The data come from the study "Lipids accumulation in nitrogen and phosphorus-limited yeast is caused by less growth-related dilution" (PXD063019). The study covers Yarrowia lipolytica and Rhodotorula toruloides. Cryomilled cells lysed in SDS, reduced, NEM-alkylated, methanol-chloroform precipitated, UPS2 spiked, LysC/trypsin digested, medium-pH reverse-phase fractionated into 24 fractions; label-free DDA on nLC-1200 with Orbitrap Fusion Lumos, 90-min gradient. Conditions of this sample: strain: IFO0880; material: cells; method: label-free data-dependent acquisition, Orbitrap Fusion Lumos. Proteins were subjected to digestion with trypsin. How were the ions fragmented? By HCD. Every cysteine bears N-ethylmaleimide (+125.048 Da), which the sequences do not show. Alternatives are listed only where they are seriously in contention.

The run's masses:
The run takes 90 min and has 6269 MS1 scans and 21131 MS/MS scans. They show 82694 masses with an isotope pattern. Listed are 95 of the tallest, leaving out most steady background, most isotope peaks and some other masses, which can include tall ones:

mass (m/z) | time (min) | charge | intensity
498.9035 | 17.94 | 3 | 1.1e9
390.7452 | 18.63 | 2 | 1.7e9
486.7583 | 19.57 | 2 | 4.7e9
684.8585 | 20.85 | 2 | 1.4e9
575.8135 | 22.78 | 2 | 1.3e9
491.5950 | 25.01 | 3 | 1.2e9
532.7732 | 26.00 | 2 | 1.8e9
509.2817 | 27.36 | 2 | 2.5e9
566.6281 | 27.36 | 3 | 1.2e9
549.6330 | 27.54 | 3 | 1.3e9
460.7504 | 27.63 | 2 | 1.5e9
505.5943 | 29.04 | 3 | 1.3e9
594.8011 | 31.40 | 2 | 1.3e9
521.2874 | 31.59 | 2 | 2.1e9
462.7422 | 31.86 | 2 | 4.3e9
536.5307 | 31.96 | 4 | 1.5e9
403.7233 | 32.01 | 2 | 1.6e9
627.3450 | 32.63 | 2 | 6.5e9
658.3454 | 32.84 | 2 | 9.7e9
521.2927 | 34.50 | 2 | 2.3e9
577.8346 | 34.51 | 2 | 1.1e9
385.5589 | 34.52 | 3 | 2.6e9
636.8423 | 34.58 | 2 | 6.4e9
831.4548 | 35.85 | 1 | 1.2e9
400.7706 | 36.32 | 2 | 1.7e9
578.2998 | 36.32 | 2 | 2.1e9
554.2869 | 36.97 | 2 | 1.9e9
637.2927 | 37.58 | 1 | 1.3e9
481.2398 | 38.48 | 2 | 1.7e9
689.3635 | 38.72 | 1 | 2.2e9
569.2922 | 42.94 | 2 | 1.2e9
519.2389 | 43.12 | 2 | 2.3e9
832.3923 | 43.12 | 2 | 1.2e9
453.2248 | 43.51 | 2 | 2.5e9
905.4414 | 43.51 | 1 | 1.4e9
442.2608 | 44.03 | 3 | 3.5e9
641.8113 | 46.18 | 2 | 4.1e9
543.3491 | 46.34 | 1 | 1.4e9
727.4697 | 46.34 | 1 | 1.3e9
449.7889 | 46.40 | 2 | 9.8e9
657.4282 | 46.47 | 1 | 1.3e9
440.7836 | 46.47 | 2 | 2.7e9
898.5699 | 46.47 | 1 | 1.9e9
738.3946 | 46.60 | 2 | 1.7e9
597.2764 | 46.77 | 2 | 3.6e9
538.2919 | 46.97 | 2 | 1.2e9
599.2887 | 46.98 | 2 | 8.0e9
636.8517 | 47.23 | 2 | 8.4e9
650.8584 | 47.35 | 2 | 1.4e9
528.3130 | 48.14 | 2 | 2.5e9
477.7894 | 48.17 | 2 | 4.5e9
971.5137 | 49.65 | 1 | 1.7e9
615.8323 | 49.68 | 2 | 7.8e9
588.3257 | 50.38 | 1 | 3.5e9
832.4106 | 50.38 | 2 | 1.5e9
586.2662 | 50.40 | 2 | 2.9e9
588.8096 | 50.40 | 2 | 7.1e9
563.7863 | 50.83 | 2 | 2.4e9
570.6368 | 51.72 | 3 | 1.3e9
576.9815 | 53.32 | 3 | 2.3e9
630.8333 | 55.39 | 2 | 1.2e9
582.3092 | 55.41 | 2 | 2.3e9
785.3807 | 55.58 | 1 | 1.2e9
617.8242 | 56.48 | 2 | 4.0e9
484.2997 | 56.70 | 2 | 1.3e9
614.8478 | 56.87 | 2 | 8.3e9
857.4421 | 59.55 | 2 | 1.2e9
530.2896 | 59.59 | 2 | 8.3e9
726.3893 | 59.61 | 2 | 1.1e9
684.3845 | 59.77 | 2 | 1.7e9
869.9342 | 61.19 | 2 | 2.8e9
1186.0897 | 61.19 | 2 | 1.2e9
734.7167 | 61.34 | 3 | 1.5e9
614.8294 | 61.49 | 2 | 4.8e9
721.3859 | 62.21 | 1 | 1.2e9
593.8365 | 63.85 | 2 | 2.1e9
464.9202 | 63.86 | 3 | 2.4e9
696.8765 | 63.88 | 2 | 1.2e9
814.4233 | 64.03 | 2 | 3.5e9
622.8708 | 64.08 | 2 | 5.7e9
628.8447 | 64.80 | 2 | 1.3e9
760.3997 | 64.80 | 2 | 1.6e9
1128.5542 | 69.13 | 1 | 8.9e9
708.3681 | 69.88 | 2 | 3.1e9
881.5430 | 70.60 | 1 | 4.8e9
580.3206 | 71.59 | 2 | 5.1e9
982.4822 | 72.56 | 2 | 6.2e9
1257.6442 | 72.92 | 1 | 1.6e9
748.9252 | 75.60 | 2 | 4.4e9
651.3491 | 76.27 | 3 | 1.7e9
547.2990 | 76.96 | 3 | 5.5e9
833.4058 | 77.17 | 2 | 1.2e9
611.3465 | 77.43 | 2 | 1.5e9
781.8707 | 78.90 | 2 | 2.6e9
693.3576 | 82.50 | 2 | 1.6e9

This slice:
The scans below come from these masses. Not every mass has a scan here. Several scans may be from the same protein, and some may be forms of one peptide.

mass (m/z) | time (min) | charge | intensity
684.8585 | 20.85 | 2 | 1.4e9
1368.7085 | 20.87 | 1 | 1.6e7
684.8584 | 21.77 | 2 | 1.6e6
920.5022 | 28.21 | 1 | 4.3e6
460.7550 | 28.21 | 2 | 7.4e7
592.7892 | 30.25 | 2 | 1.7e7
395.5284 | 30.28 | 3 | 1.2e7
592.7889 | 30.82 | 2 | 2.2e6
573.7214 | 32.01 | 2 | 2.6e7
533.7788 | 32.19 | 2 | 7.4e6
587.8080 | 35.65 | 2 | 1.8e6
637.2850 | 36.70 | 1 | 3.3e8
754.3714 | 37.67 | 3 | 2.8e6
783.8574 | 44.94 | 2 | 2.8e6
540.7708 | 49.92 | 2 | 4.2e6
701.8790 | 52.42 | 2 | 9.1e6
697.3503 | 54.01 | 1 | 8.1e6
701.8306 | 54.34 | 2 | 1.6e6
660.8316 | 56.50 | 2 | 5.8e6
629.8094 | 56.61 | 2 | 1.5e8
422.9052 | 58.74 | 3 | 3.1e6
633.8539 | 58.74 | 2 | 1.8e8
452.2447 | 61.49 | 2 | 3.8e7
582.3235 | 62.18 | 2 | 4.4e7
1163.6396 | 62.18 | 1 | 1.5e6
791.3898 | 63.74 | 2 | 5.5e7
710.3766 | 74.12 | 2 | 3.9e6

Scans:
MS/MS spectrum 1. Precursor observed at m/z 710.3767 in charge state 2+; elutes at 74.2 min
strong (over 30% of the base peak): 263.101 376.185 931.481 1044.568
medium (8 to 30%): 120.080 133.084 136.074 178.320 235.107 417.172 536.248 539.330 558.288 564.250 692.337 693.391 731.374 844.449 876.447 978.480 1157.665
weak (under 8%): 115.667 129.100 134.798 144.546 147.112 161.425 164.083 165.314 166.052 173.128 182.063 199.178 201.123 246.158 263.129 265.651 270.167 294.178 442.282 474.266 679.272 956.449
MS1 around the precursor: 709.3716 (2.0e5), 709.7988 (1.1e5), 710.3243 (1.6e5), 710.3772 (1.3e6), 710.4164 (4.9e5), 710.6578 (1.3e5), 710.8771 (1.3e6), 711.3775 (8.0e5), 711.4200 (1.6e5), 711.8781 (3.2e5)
Identified fragments: y1 (147.112); y4 (474.266); y6 (731.374); y7 (844.449); y8 (931.481); y9 (1044.568); y10 (1157.665); b2 (263.101); b3 (376.185); y1-H2O (129.100); b5-H2O (558.288); a2 (235.107); int(IS-CO) (173.128); int(IS) (201.123); imm(F) (120.080)
Possible sequences: {"DFLISLEQQAQK": "near certain"}

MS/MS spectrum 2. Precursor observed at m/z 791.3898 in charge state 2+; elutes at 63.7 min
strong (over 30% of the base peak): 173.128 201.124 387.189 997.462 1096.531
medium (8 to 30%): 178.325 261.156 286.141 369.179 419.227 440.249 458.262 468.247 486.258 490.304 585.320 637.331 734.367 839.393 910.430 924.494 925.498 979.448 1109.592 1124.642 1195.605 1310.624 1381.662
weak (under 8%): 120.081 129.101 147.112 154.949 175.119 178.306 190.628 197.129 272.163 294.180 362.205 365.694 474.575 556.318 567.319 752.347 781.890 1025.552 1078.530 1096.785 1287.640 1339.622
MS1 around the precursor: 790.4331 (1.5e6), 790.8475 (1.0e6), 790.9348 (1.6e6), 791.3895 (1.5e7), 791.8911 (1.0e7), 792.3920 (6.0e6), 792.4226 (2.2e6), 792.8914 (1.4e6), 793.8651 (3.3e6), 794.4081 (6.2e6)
Identified fragments: y1 (147.112); y2 (261.156); y3 (362.205); y4 (419.227); y6 (637.331); y8 (839.393); y9 (910.430); y10 (997.462); y11 (1096.531); y12 (1195.605); y13 (1310.624); y14 (1381.662); b2 (201.124); b3 (272.163); b4 (387.189); b5 (486.258); b6 (585.320); y1-H2O (129.101); y10-H2O (979.448); y11-H2O (1078.530); b4-H2O (369.179); b5-H2O (468.247); b6-H2O (567.319); a2 (173.128); a5 (458.262); int(ADV) (286.141); imm(F) (120.081)
Possible sequences: {"SLADVVSASDFAGTNK": "near certain"}

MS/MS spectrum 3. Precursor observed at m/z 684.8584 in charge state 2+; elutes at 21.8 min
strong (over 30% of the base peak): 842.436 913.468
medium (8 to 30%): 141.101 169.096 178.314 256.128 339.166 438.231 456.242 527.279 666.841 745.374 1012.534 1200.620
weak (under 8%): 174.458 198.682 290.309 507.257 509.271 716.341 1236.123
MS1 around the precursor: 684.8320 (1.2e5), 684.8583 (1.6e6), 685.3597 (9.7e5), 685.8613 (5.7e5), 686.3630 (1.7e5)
Identified fragments: y7 (745.374); y8 (842.436); y9 (913.468); y10 (1012.534); y12 (1200.620); b2 (169.096); b3 (256.128); b5 (456.242); b6 (527.279); b4-H2O (339.166); b5-H2O (438.231); b6-H2O (509.271); a2 (141.101)
Possible sequences: {"PASTVAPPAQNTSK": "very likely"}

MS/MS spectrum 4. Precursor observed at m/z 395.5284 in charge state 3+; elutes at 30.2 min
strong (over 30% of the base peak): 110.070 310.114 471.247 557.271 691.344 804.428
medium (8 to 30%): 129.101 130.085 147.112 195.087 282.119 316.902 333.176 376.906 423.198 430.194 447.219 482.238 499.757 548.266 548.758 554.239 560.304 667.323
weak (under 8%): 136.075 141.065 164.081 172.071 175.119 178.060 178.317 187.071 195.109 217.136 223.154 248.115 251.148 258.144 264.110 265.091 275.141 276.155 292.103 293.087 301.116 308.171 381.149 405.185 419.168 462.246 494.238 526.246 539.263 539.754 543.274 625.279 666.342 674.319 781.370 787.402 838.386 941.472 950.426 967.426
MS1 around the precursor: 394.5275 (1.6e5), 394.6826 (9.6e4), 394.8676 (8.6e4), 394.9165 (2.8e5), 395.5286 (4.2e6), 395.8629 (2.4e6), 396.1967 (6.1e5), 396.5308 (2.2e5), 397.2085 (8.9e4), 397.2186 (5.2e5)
Identified fragments: y1 (147.112); y2 (276.155); y3 (333.176); y4 (447.219); y5 (560.304); y6 (691.344); y7 (804.428); y8²⁺ (471.247); y9²⁺ (499.757); y10²⁺ (557.271); b2 (187.071); b4 (381.149); b5 (494.238); b6 (625.279); y1-H2O (129.101); y1-NH3 (130.085); y2-H2O (258.144); y4-NH3 (430.194); y5-NH3 (543.274); y6-NH3 (674.319); y7-NH3 (787.402); y8-H2O²⁺ (462.246); y10-H2O²⁺ (548.266); y10-NH3²⁺ (548.758); int(NG) (172.071); int(GH) (195.087); int(HL-CO) (223.154); int(HL) (251.148); int(NGE) (301.116); int(GHL) (308.171); int(N[Deamidated]GH) (310.114); int(N[Deamidated]GHL) (423.198); imm(H) (110.070)
Possible sequences: {"AN[Deamidated]GHLMLNGEK": "near certain"}

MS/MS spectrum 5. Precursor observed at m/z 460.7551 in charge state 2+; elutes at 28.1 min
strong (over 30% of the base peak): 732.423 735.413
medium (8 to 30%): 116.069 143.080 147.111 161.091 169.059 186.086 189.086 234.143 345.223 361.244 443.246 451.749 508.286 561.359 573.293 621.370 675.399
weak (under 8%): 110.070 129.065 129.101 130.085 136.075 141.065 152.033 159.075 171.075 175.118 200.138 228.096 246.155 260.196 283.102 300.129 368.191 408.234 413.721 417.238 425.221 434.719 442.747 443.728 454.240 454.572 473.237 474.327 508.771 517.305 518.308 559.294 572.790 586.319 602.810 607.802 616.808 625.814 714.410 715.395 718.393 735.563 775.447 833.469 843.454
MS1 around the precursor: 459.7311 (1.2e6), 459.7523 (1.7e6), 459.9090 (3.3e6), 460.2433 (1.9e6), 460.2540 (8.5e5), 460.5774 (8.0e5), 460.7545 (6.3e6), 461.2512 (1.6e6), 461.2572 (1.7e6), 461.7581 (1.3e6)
Identified fragments: y1 (147.111); y2 (260.196); y3 (361.244); y4 (474.327); y5 (561.359); y6 (675.399); y7 (732.423); y8 (833.469); y8²⁺ (417.238); b2 (189.086); y1-H2O (129.101); y1-NH3 (130.085); y7-H2O (714.410); y7-NH3 (715.395); y8-H2O²⁺ (408.234); b2-H2O (171.075); b3-H2O (228.096); a2 (161.091); precursor-H2O²⁺ (451.749); int(TG-H2O) (141.065); int(TG) (159.075)
Possible sequences: {"STGNSLTLK": "near certain"}
Probable second peptide in the scan: GQNLYVAR, 2+, precursor 460.75. Ions: y1 (175.118); b2 (186.086); y2 (246.155); b3 (300.129); y3 (345.223); y4 (508.286); y5 (621.370); y6 (735.413)

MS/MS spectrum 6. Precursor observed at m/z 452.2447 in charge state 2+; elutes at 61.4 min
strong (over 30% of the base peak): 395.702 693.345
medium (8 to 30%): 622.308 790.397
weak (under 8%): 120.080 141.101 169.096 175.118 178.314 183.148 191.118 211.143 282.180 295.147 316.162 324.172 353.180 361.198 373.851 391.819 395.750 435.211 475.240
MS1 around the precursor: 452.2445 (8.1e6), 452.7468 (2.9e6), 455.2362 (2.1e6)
Identified fragments: y1 (175.118); y2 (361.198); y3 (475.240); y4 (622.308); y5 (693.345); y6 (790.397); y6²⁺ (395.702); b2 (211.143); b3 (282.180); a2 (183.148); int(PA-CO) (141.101); int(PA) (169.096); int(PAF) (316.162); imm(F) (120.080)
Possible sequences: {"LPAFNWR": "near certain"}

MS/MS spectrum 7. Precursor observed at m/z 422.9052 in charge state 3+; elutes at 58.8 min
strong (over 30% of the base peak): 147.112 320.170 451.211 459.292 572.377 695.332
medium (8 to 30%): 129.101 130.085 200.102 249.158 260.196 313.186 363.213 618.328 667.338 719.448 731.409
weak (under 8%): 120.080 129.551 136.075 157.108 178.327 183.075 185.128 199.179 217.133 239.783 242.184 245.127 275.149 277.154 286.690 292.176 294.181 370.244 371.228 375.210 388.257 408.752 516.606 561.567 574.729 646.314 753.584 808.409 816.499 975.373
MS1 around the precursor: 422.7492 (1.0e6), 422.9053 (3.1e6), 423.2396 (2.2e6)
Identified fragments: y1 (147.112); y2 (260.196); y3 (388.257); y4 (459.292); y5 (572.377); y5²⁺ (286.690); y6 (719.448); y7 (816.499); y7²⁺ (408.752); b2 (320.170); b3 (451.211); b5 (695.332); b6 (808.409); y1-H2O (129.101); y1-NH3 (130.085); y2-H2O (242.184); y3-H2O (370.244); y3-NH3 (371.228); a2 (292.176); a5 (667.338); int(IA) (185.128); int(AQ) (200.102); int(PF-CO) (217.133); int(PF) (245.127); int(IAQ) (313.186); imm(F) (120.080); imm(Y) (136.075)
Possible sequences: {"RYMPFIAQLK": "near certain"}

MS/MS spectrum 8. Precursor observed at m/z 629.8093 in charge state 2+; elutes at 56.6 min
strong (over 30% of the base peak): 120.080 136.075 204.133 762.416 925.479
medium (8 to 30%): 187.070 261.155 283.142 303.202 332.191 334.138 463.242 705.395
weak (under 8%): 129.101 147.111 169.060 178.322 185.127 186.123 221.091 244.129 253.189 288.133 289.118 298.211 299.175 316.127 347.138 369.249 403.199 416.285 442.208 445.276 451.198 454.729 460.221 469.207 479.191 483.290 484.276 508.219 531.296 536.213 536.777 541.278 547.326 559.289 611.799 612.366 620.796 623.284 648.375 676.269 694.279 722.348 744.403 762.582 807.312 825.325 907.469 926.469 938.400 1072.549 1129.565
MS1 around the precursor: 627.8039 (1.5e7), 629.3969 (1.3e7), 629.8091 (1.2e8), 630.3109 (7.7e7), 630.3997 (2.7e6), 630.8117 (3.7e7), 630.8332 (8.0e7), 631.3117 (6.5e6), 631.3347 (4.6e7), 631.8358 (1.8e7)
Identified fragments: y1 (147.111); y2 (204.133); y3 (303.202); y4 (416.285); y5 (547.326); y6 (648.375); y7 (705.395); y8 (762.416); y9 (925.479); y9²⁺ (463.242); y10 (1072.549); y10²⁺ (536.777); y11 (1129.565); b2 (187.070); b3 (334.138); y1-H2O (129.101); y2-H2O (186.123); y8-H2O (744.403); y9-H2O (907.469); y9-NH3²⁺ (454.729); b2-H2O (169.060); b3-H2O (316.127); b4-H2O (479.191); b5-H2O (536.213); b7-H2O (694.279); b8-H2O (825.325); b9-H2O (938.400); int(YG) (221.091); int(GGTM) (347.138); int(GTMI) (403.199); imm(F) (120.080); imm(Y) (136.075)
Possible sequences: {"EGFYGGTMIVGK": "near certain"}

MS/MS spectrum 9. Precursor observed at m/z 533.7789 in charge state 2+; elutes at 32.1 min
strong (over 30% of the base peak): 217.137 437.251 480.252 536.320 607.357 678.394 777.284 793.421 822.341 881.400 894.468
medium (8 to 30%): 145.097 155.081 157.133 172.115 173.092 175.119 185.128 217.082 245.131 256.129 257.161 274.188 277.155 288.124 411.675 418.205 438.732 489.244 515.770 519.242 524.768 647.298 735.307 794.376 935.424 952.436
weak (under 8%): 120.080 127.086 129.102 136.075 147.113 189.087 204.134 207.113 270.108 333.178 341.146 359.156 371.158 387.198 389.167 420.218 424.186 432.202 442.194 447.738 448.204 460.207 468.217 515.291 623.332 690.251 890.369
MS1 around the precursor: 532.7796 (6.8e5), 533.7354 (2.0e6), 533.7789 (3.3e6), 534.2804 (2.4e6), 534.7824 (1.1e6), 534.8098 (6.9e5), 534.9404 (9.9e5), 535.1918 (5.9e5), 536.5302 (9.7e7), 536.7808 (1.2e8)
Identified fragments: y1 (175.119); y2 (274.188); y3 (437.251); y4 (536.320); y5 (607.357); y6 (678.394); y7 (793.421); y8 (894.468); y8²⁺ (447.738); b2 (173.092); b4 (389.167); b5 (460.207); y2-NH3 (257.161); y8-H2O²⁺ (438.732); b2-H2O (155.081); b3-H2O (256.129); b4-H2O (371.158); b5-H2O (442.194); a2 (145.097); int(TD-CO) (189.087); int(TD) (217.082); int(TDAA) (359.156); imm(Y) (136.075)
Possible sequences: {"ATTDAAVYVR": "near certain"}

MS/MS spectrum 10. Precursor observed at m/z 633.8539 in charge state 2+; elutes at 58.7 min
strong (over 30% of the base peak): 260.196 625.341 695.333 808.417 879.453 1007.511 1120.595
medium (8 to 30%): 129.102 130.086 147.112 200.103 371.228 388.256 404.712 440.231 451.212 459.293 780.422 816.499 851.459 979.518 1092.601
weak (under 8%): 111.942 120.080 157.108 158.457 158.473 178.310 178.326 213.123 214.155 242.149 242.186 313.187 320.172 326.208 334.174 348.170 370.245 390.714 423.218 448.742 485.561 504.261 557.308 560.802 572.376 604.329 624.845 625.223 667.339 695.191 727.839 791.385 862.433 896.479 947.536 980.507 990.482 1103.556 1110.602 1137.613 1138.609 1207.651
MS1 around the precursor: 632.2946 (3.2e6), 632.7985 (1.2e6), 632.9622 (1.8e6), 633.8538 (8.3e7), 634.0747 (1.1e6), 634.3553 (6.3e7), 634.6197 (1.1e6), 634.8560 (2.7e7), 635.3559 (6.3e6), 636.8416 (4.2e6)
Same neutral mass as scan 7, in a different charge state and at about the same time. Shared peaks include that scan's b5, b6, y1, y2, y3, y4, y5 and y7.
Identified fragments: y1 (147.112); y2 (260.196); y3 (388.256); y4 (459.293); y5 (572.376); y7 (816.499); y8 (947.536); y9 (1110.602); b2 (320.172); b3 (451.212); b5 (695.333); b5²⁺ (348.170); b6 (808.417); b6²⁺ (404.712); b7 (879.453); b7²⁺ (440.231); b8 (1007.511); b8²⁺ (504.261); b9 (1120.595); b9²⁺ (560.802); y1-H2O (129.102); y1-NH3 (130.086); y2-H2O (242.186); y3-H2O (370.245); y3-NH3 (371.228); b6-NH3 (791.385); b7-NH3 (862.433); b8-NH3 (990.482); a3 (423.218); a5 (667.339); a6 (780.422); a7 (851.459); a8 (979.518); a9 (1092.601); precursor-H2O²⁺ (624.845); precursor-NH3²⁺ (625.341); int(AQ) (200.103); int(QL-CO) (214.155); int(QL) (242.149); int(IAQ) (313.187); int(PFIAQ) (557.308); imm(F) (120.080)
Possible sequences: {"RYMPFIAQLK": "near certain"}

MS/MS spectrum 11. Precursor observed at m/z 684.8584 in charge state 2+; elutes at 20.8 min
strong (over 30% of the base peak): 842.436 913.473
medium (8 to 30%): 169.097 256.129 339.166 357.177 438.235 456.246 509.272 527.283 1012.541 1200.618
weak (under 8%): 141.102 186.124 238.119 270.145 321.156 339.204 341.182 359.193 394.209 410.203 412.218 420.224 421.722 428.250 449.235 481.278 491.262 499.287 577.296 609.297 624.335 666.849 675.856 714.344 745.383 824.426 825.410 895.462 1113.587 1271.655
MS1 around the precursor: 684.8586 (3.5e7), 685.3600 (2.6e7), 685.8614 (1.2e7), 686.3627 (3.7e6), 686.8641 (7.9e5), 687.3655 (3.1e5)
Same precursor as scan 3. Shared peaks include that scan's b3, b5, b6, y7, y8, y9, y10 and y12.
Identified fragments: y4 (449.235); y5 (577.296); y7 (745.383); y8 (842.436); y8²⁺ (421.722); y9 (913.473); y10 (1012.541); y11 (1113.587); y12 (1200.618); y13 (1271.655); b2 (169.097); b3 (256.129); b4 (357.177); b5 (456.246); b6 (527.283); b7 (624.335); y8-H2O (824.426); y8-NH3 (825.410); y9-H2O (895.462); b3-H2O (238.119); b4-H2O (339.166); b5-H2O (438.235); b6-H2O (509.272); a2 (141.102); a5 (428.250); a6 (499.287); precursor-H2O²⁺ (675.856); int(ASTV) (359.193); int(PPAQ) (394.209); int(PPAQNT) (609.297)
Possible sequences: {"PASTVAPPAQNTSK": "near certain"}

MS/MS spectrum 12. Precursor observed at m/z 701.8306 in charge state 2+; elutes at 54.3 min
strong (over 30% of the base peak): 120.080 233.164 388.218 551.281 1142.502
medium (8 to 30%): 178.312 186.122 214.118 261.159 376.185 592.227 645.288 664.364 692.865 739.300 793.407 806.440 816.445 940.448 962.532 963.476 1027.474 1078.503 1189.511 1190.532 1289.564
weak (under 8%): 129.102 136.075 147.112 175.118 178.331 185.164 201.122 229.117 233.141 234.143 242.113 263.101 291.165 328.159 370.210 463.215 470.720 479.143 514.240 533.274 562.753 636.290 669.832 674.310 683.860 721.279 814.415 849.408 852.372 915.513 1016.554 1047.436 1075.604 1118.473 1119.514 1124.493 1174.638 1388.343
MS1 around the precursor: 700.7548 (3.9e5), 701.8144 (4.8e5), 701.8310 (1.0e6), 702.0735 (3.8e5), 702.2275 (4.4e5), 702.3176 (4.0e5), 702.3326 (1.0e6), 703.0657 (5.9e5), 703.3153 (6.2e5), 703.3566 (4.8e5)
Identified fragments: y1 (147.112); y2 (234.143); y3 (291.165); y4 (388.218); y5 (551.281); y6 (664.364); y7 (793.407); y8 (940.448); y8²⁺ (470.720); y9 (1027.474); y9²⁺ (514.240); y10 (1142.502); y11 (1289.564); y11²⁺ (645.288); b2 (261.159); b3 (376.185); b4 (463.215); b6 (739.300); b7 (852.372); y1-H2O (129.102); y4-H2O (370.210); y5-H2O (533.274); y9-CH4SO (963.476); y10-CH4SO (1078.503); y10-H2O (1124.493); y10-H2O²⁺ (562.753); y11-H2O²⁺ (636.290); b6-H2O (721.279); a2 (233.164); precursor-CH4SO²⁺ (669.832); int(PGS) (242.113); int(FD) (263.101); int(DSM[Oxidation]E) (479.143); imm(F) (120.080); imm(Y) (136.075)
Possible sequences: {"LFDSM[Oxidation]EIYPGSK": "near certain"}

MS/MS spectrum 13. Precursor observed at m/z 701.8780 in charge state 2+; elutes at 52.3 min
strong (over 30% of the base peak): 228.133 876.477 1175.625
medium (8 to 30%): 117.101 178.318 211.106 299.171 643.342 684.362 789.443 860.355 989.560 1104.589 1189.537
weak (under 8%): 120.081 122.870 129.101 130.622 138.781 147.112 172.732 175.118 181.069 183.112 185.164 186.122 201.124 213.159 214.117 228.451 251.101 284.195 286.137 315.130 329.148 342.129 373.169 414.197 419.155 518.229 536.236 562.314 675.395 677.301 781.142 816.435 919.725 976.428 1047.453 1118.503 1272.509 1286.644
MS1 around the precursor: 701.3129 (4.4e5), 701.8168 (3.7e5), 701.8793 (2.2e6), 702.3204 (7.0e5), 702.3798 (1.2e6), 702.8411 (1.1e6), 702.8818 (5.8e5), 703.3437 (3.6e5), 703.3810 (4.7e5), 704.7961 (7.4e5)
Identified fragments: y1 (147.112); y5 (562.314); y6 (675.395); y7 (789.443); y8 (876.477); y9 (989.560); y10 (1104.589); y11 (1175.625); b2 (228.133); b3 (299.171); b4 (414.197); y1-H2O (129.101); y12-NH3 (1286.644); y12-H2O²⁺ (643.342); b2-NH3 (211.106); int(LS-H2O) (183.112); int(LS) (201.124); int(QAD) (315.130)
Possible sequences: {"VQADLSNLNSTLK": "near certain"}

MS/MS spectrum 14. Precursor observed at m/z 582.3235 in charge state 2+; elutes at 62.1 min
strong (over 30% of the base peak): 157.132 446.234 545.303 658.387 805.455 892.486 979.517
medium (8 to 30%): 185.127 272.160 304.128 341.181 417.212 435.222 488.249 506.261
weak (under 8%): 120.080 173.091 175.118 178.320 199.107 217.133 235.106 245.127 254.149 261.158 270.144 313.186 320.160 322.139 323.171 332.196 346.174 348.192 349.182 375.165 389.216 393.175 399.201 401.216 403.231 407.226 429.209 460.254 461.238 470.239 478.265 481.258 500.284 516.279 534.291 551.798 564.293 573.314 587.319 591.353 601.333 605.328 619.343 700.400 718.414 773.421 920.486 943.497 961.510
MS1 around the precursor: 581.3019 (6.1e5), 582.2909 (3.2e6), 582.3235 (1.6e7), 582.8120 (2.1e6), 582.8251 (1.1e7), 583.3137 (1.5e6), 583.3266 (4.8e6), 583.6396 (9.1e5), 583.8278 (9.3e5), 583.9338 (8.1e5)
Identified fragments: y1 (175.118); y3 (349.182); y4 (446.234); y5 (545.303); y6 (658.387); y7 (805.455); y7²⁺ (403.231); y8 (892.486); y9 (979.517); b2 (185.127); b3 (272.160); b5 (506.261); b6 (619.343); b7 (718.414); y4-NH3 (429.209); y9-H2O (961.510); y9-H2O²⁺ (481.258); b3-H2O (254.149); b4-H2O (341.181); b5-H2O (488.249); b6-H2O (601.333); b7-H2O (700.400); a2 (157.132); a5 (478.265); a6 (591.353); precursor-H2O²⁺ (573.314); int(SF) (235.106); int(FL) (261.158); int(SSF-H2O) (304.128); int(SSF) (322.139); int(SFL) (348.192); int(LSSF) (435.222); imm(F) (120.080)
Possible sequences: {"ALSSFLVPSSR": "near certain"}

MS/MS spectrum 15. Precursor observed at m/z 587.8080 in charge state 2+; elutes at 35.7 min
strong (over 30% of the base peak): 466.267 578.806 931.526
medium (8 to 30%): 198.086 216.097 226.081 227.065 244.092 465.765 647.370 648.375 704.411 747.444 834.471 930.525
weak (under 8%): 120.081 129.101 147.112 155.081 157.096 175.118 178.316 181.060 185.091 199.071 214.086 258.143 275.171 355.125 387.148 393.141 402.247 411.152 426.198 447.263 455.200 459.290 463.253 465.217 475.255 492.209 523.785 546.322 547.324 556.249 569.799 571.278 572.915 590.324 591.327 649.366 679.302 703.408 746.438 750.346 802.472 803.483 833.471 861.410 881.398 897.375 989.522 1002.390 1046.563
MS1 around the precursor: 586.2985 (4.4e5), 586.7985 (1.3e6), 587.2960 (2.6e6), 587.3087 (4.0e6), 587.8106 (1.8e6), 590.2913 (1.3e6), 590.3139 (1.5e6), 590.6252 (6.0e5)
Identified fragments: y1 (147.112); y2 (275.171); y4 (459.290); y5 (546.322); y6 (647.370); y7 (746.438); y8 (833.471); y9 (930.525); y9²⁺ (465.765); b2 (244.092); y1-H2O (129.101); y2-NH3 (258.143); b2-H2O (226.081); b2-NH3 (227.065); b4-NH3 (411.152); a2 (216.097); int(PS-CO) (157.096); int(PS) (185.091); y9²⁺ 13C (466.267); y5 13C (547.324); y6 13C (648.375); y7 13C (747.444); y8 13C (834.471); y9 13C (931.526)
Possible sequences: {"QDPSVTSALQK isolated at M+1": "near certain"}

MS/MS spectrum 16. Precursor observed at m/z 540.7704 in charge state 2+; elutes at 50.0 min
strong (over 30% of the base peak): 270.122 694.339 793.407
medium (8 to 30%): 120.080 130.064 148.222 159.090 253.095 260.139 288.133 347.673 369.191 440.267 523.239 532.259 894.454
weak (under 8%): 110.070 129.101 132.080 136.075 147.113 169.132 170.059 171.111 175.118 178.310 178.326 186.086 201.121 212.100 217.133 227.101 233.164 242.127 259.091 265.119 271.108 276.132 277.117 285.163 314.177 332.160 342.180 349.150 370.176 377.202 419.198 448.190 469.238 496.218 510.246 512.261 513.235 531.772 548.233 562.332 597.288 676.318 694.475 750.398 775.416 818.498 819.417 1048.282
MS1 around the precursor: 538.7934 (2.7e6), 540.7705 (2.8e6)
Identified fragments: y1 (147.113); y3 (377.202); y5 (597.288); y6 (694.339); y6²⁺ (347.673); y7 (793.407); y8 (894.454); b2 (288.133); y1-H2O (129.101); y4-NH3 (523.239); b2-H2O (270.122); b3-H2O (369.191); a2 (260.139); precursor-NH3²⁺ (532.259); int(TV) (201.121); int(YT) (265.119); int(PGYTE) (548.233); imm(Y) (136.075); imm(W) (159.090)
Possible sequences: {"WTVPGYTEK": "near certain"}

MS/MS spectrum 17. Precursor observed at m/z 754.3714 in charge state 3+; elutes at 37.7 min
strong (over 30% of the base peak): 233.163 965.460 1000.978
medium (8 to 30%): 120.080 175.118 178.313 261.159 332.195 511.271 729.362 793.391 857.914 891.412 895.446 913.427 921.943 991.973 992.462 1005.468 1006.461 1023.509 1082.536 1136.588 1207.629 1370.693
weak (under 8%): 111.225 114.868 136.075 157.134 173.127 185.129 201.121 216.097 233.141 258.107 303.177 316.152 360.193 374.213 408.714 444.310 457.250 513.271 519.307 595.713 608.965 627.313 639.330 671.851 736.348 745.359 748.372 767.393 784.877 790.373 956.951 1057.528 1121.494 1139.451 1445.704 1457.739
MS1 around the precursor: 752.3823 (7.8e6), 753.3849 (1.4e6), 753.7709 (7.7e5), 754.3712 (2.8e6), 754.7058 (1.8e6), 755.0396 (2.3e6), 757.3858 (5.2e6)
Identified fragments: y1 (175.118); y2 (303.177); y3 (374.213); y4 (511.271); y5 (639.330); y6 (767.393); y7 (895.446); y8 (1023.509); y9 (1136.588); y10 (1207.629); y11 (1370.693); y12 (1457.739); y12²⁺ (729.362); y13²⁺ (793.391); y14²⁺ (857.914); y15²⁺ (921.943); y16²⁺ (965.460); y17²⁺ (1000.978); y18²⁺ (1057.528); b2 (261.159); b3 (332.195); b8 (891.412); y13-NH3²⁺ (784.877); y15-NH3²⁺ (913.427); y16-NH3²⁺ (956.951); y17-H2O²⁺ (991.973); y17-NH3²⁺ (992.462); a2 (233.163); precursor-H2O³⁺ (748.372); int(IA-CO) (157.134); int(IA) (185.129); int(SQ) (216.097); int(QE) (258.107); imm(F) (120.080); imm(Y) (136.075)
Possible sequences: {"FIASQEQSYALQQQQHAQR": "near certain"}

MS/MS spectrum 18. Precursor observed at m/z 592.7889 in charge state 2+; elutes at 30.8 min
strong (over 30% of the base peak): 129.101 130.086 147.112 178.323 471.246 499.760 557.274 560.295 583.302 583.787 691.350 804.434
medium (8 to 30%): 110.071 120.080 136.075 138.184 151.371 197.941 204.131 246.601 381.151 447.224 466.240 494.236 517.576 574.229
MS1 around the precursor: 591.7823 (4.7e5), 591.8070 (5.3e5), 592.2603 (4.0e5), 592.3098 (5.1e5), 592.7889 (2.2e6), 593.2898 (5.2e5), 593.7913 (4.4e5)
The same neutral mass as scan 4, at another charge. The peaks in common include that scan's y1, y4, y5, y6, y7, y8²⁺, y9²⁺ and y10²⁺.
Identified fragments: y1 (147.112); y4 (447.224); y5 (560.295); y6 (691.350); y7 (804.434); y8²⁺ (471.246); y9²⁺ (499.760); y10²⁺ (557.274); b4 (381.151); b5 (494.236); y1-H2O (129.101); y1-NH3 (130.086); a5 (466.240); precursor-H2O²⁺ (583.787); imm(H) (110.071)
Possible sequences: {"AN[Deamidated]GHLMLNGEK": "near certain"}

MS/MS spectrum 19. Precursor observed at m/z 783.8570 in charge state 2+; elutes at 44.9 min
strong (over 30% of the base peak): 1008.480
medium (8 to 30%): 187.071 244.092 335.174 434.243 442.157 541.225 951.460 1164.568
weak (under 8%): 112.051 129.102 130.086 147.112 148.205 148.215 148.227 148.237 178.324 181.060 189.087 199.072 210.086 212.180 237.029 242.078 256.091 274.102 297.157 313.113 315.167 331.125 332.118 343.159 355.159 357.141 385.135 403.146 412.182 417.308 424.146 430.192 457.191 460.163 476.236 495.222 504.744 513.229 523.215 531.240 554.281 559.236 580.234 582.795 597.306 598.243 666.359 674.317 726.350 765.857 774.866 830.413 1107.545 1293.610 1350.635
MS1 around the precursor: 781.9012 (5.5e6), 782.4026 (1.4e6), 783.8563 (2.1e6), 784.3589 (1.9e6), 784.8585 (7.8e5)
Identified fragments: y1 (147.112); y3 (335.174); y4 (434.243); y5 (597.306); y6 (726.350); y8 (951.460); y8²⁺ (476.236); y9 (1008.480); y9²⁺ (504.744); y10 (1107.545); y10²⁺ (554.281); y11 (1164.568); y11²⁺ (582.795); y12 (1293.610); y13 (1350.635); b3 (274.102); b4 (403.146); b5 (460.163); b6 (559.236); y1-H2O (129.102); y1-NH3 (130.086); b2-H2O (199.072); b3-H2O (256.091); b4-H2O (385.135); b5-H2O (442.157); b6-H2O (541.225); b7-H2O (598.243); a2 (189.087); a6 (531.240); int(GE) (187.071); int(GEG) (244.092); int(SGEG) (331.125); int(GEGV) (343.159); int(PQE) (355.159); int(GPQE) (412.182); int(PQEYVG) (674.317)
Possible sequences: {"Q[Deamidated]SGEGVGPQEYVGMK": "near certain"}

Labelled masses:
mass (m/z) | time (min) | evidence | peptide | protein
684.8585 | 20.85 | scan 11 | PASTVAPPAQNTSK | leucine--tRNA ligase (A0A0K3CMW6)
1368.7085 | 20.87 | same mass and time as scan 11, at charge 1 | PASTVAPPAQNTSK | leucine--tRNA ligase (A0A0K3CMW6)
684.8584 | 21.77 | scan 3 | PASTVAPPAQNTSK | leucine--tRNA ligase (A0A0K3CMW6)
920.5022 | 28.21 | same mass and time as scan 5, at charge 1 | STGNSLTLK | leucine--tRNA ligase (A0A0K3CMW6)
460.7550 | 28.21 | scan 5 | STGNSLTLK | leucine--tRNA ligase (A0A0K3CMW6)
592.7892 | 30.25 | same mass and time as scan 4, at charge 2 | AN[Deamidated]GHLMLNGEK | leucine--tRNA ligase (A0A0K3CMW6)
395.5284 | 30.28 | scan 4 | AN[Deamidated]GHLMLNGEK | leucine--tRNA ligase (A0A0K3CMW6)
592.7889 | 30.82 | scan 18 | AN[Deamidated]GHLMLNGEK | leucine--tRNA ligase (A0A0K3CMW6)
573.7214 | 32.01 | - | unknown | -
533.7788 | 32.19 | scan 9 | ATTDAAVYVR | leucine--tRNA ligase (A0A0K3CMW6)
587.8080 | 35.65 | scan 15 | QDPSVTSALQK isolated at M+1 | V-type proton ATPase subunit C (A0A0K3C7S8)
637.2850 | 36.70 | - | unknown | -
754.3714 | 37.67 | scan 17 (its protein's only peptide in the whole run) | FIASQEQSYALQQQQHAQR | Serine/threonine-protein kinase CBK1 (A0A2T0A0Q5) (rests on one peptide)
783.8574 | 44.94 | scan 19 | Q[Deamidated]SGEGVGPQEYVGMK | leucine--tRNA ligase (A0A0K3CMW6)
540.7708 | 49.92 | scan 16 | WTVPGYTEK | ATP synthase subunit d, mitochondrial (A0A2T0A9B8)
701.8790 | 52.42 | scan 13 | VQADLSNLNSTLK | ATP synthase subunit d, mitochondrial (A0A2T0A9B8)
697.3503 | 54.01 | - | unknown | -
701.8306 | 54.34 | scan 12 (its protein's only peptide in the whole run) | LFDSM[Oxidation]EIYPGSK | Magnesium-dependent phosphatase-1 (A0A0K3CHK6) (rests on one peptide)
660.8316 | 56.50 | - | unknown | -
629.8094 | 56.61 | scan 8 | EGFYGGTMIVGK | leucine--tRNA ligase (A0A0K3CMW6)
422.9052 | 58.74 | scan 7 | RYMPFIAQLK | leucine--tRNA ligase (A0A0K3CMW6)
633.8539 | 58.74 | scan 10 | RYMPFIAQLK | leucine--tRNA ligase (A0A0K3CMW6)
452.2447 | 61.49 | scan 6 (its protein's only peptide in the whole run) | LPAFNWR | 3'-5' exonuclease domain-containing protein (A0A2T0A9C9) (rests on one peptide)
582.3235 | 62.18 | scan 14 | ALSSFLVPSSR | V-type proton ATPase subunit C (A0A0K3C7S8)
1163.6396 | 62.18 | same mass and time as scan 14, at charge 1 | ALSSFLVPSSR | V-type proton ATPase subunit C (A0A0K3C7S8)
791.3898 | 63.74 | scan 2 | SLADVVSASDFAGTNK | V-type proton ATPase subunit C (A0A0K3C7S8)
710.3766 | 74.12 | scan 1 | DFLISLEQQAQK | leucine--tRNA ligase (A0A0K3CMW6)

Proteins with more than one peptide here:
- Scans 1, 3, 4, 5, 7, 8, 9, 10, 11, 18 and 19: 8 peptides of leucine--tRNA ligase (FGENESH: predicted gene_12.68, A0A0K3CMW6). These scans cover residues 12-25, 27-38, 296-310, 517-528, 751-761, 765-773, 944-953 and 1034-1043 of its 1120 residues.
- Scans 2, 14 and 15: 3 peptides of V-type proton ATPase subunit C (FGENESH: predicted gene_1.754, A0A0K3C7S8). These scans cover residues 109-119, 245-260 and 416-426 of its 470 residues.
- Scans 13 and 16: 2 peptides of ATP synthase subunit d, mitochondrial (AAT19DRAFT_14912, A0A2T0A9B8). These scans cover residues 156-168 and 204-212 of its 292 residues.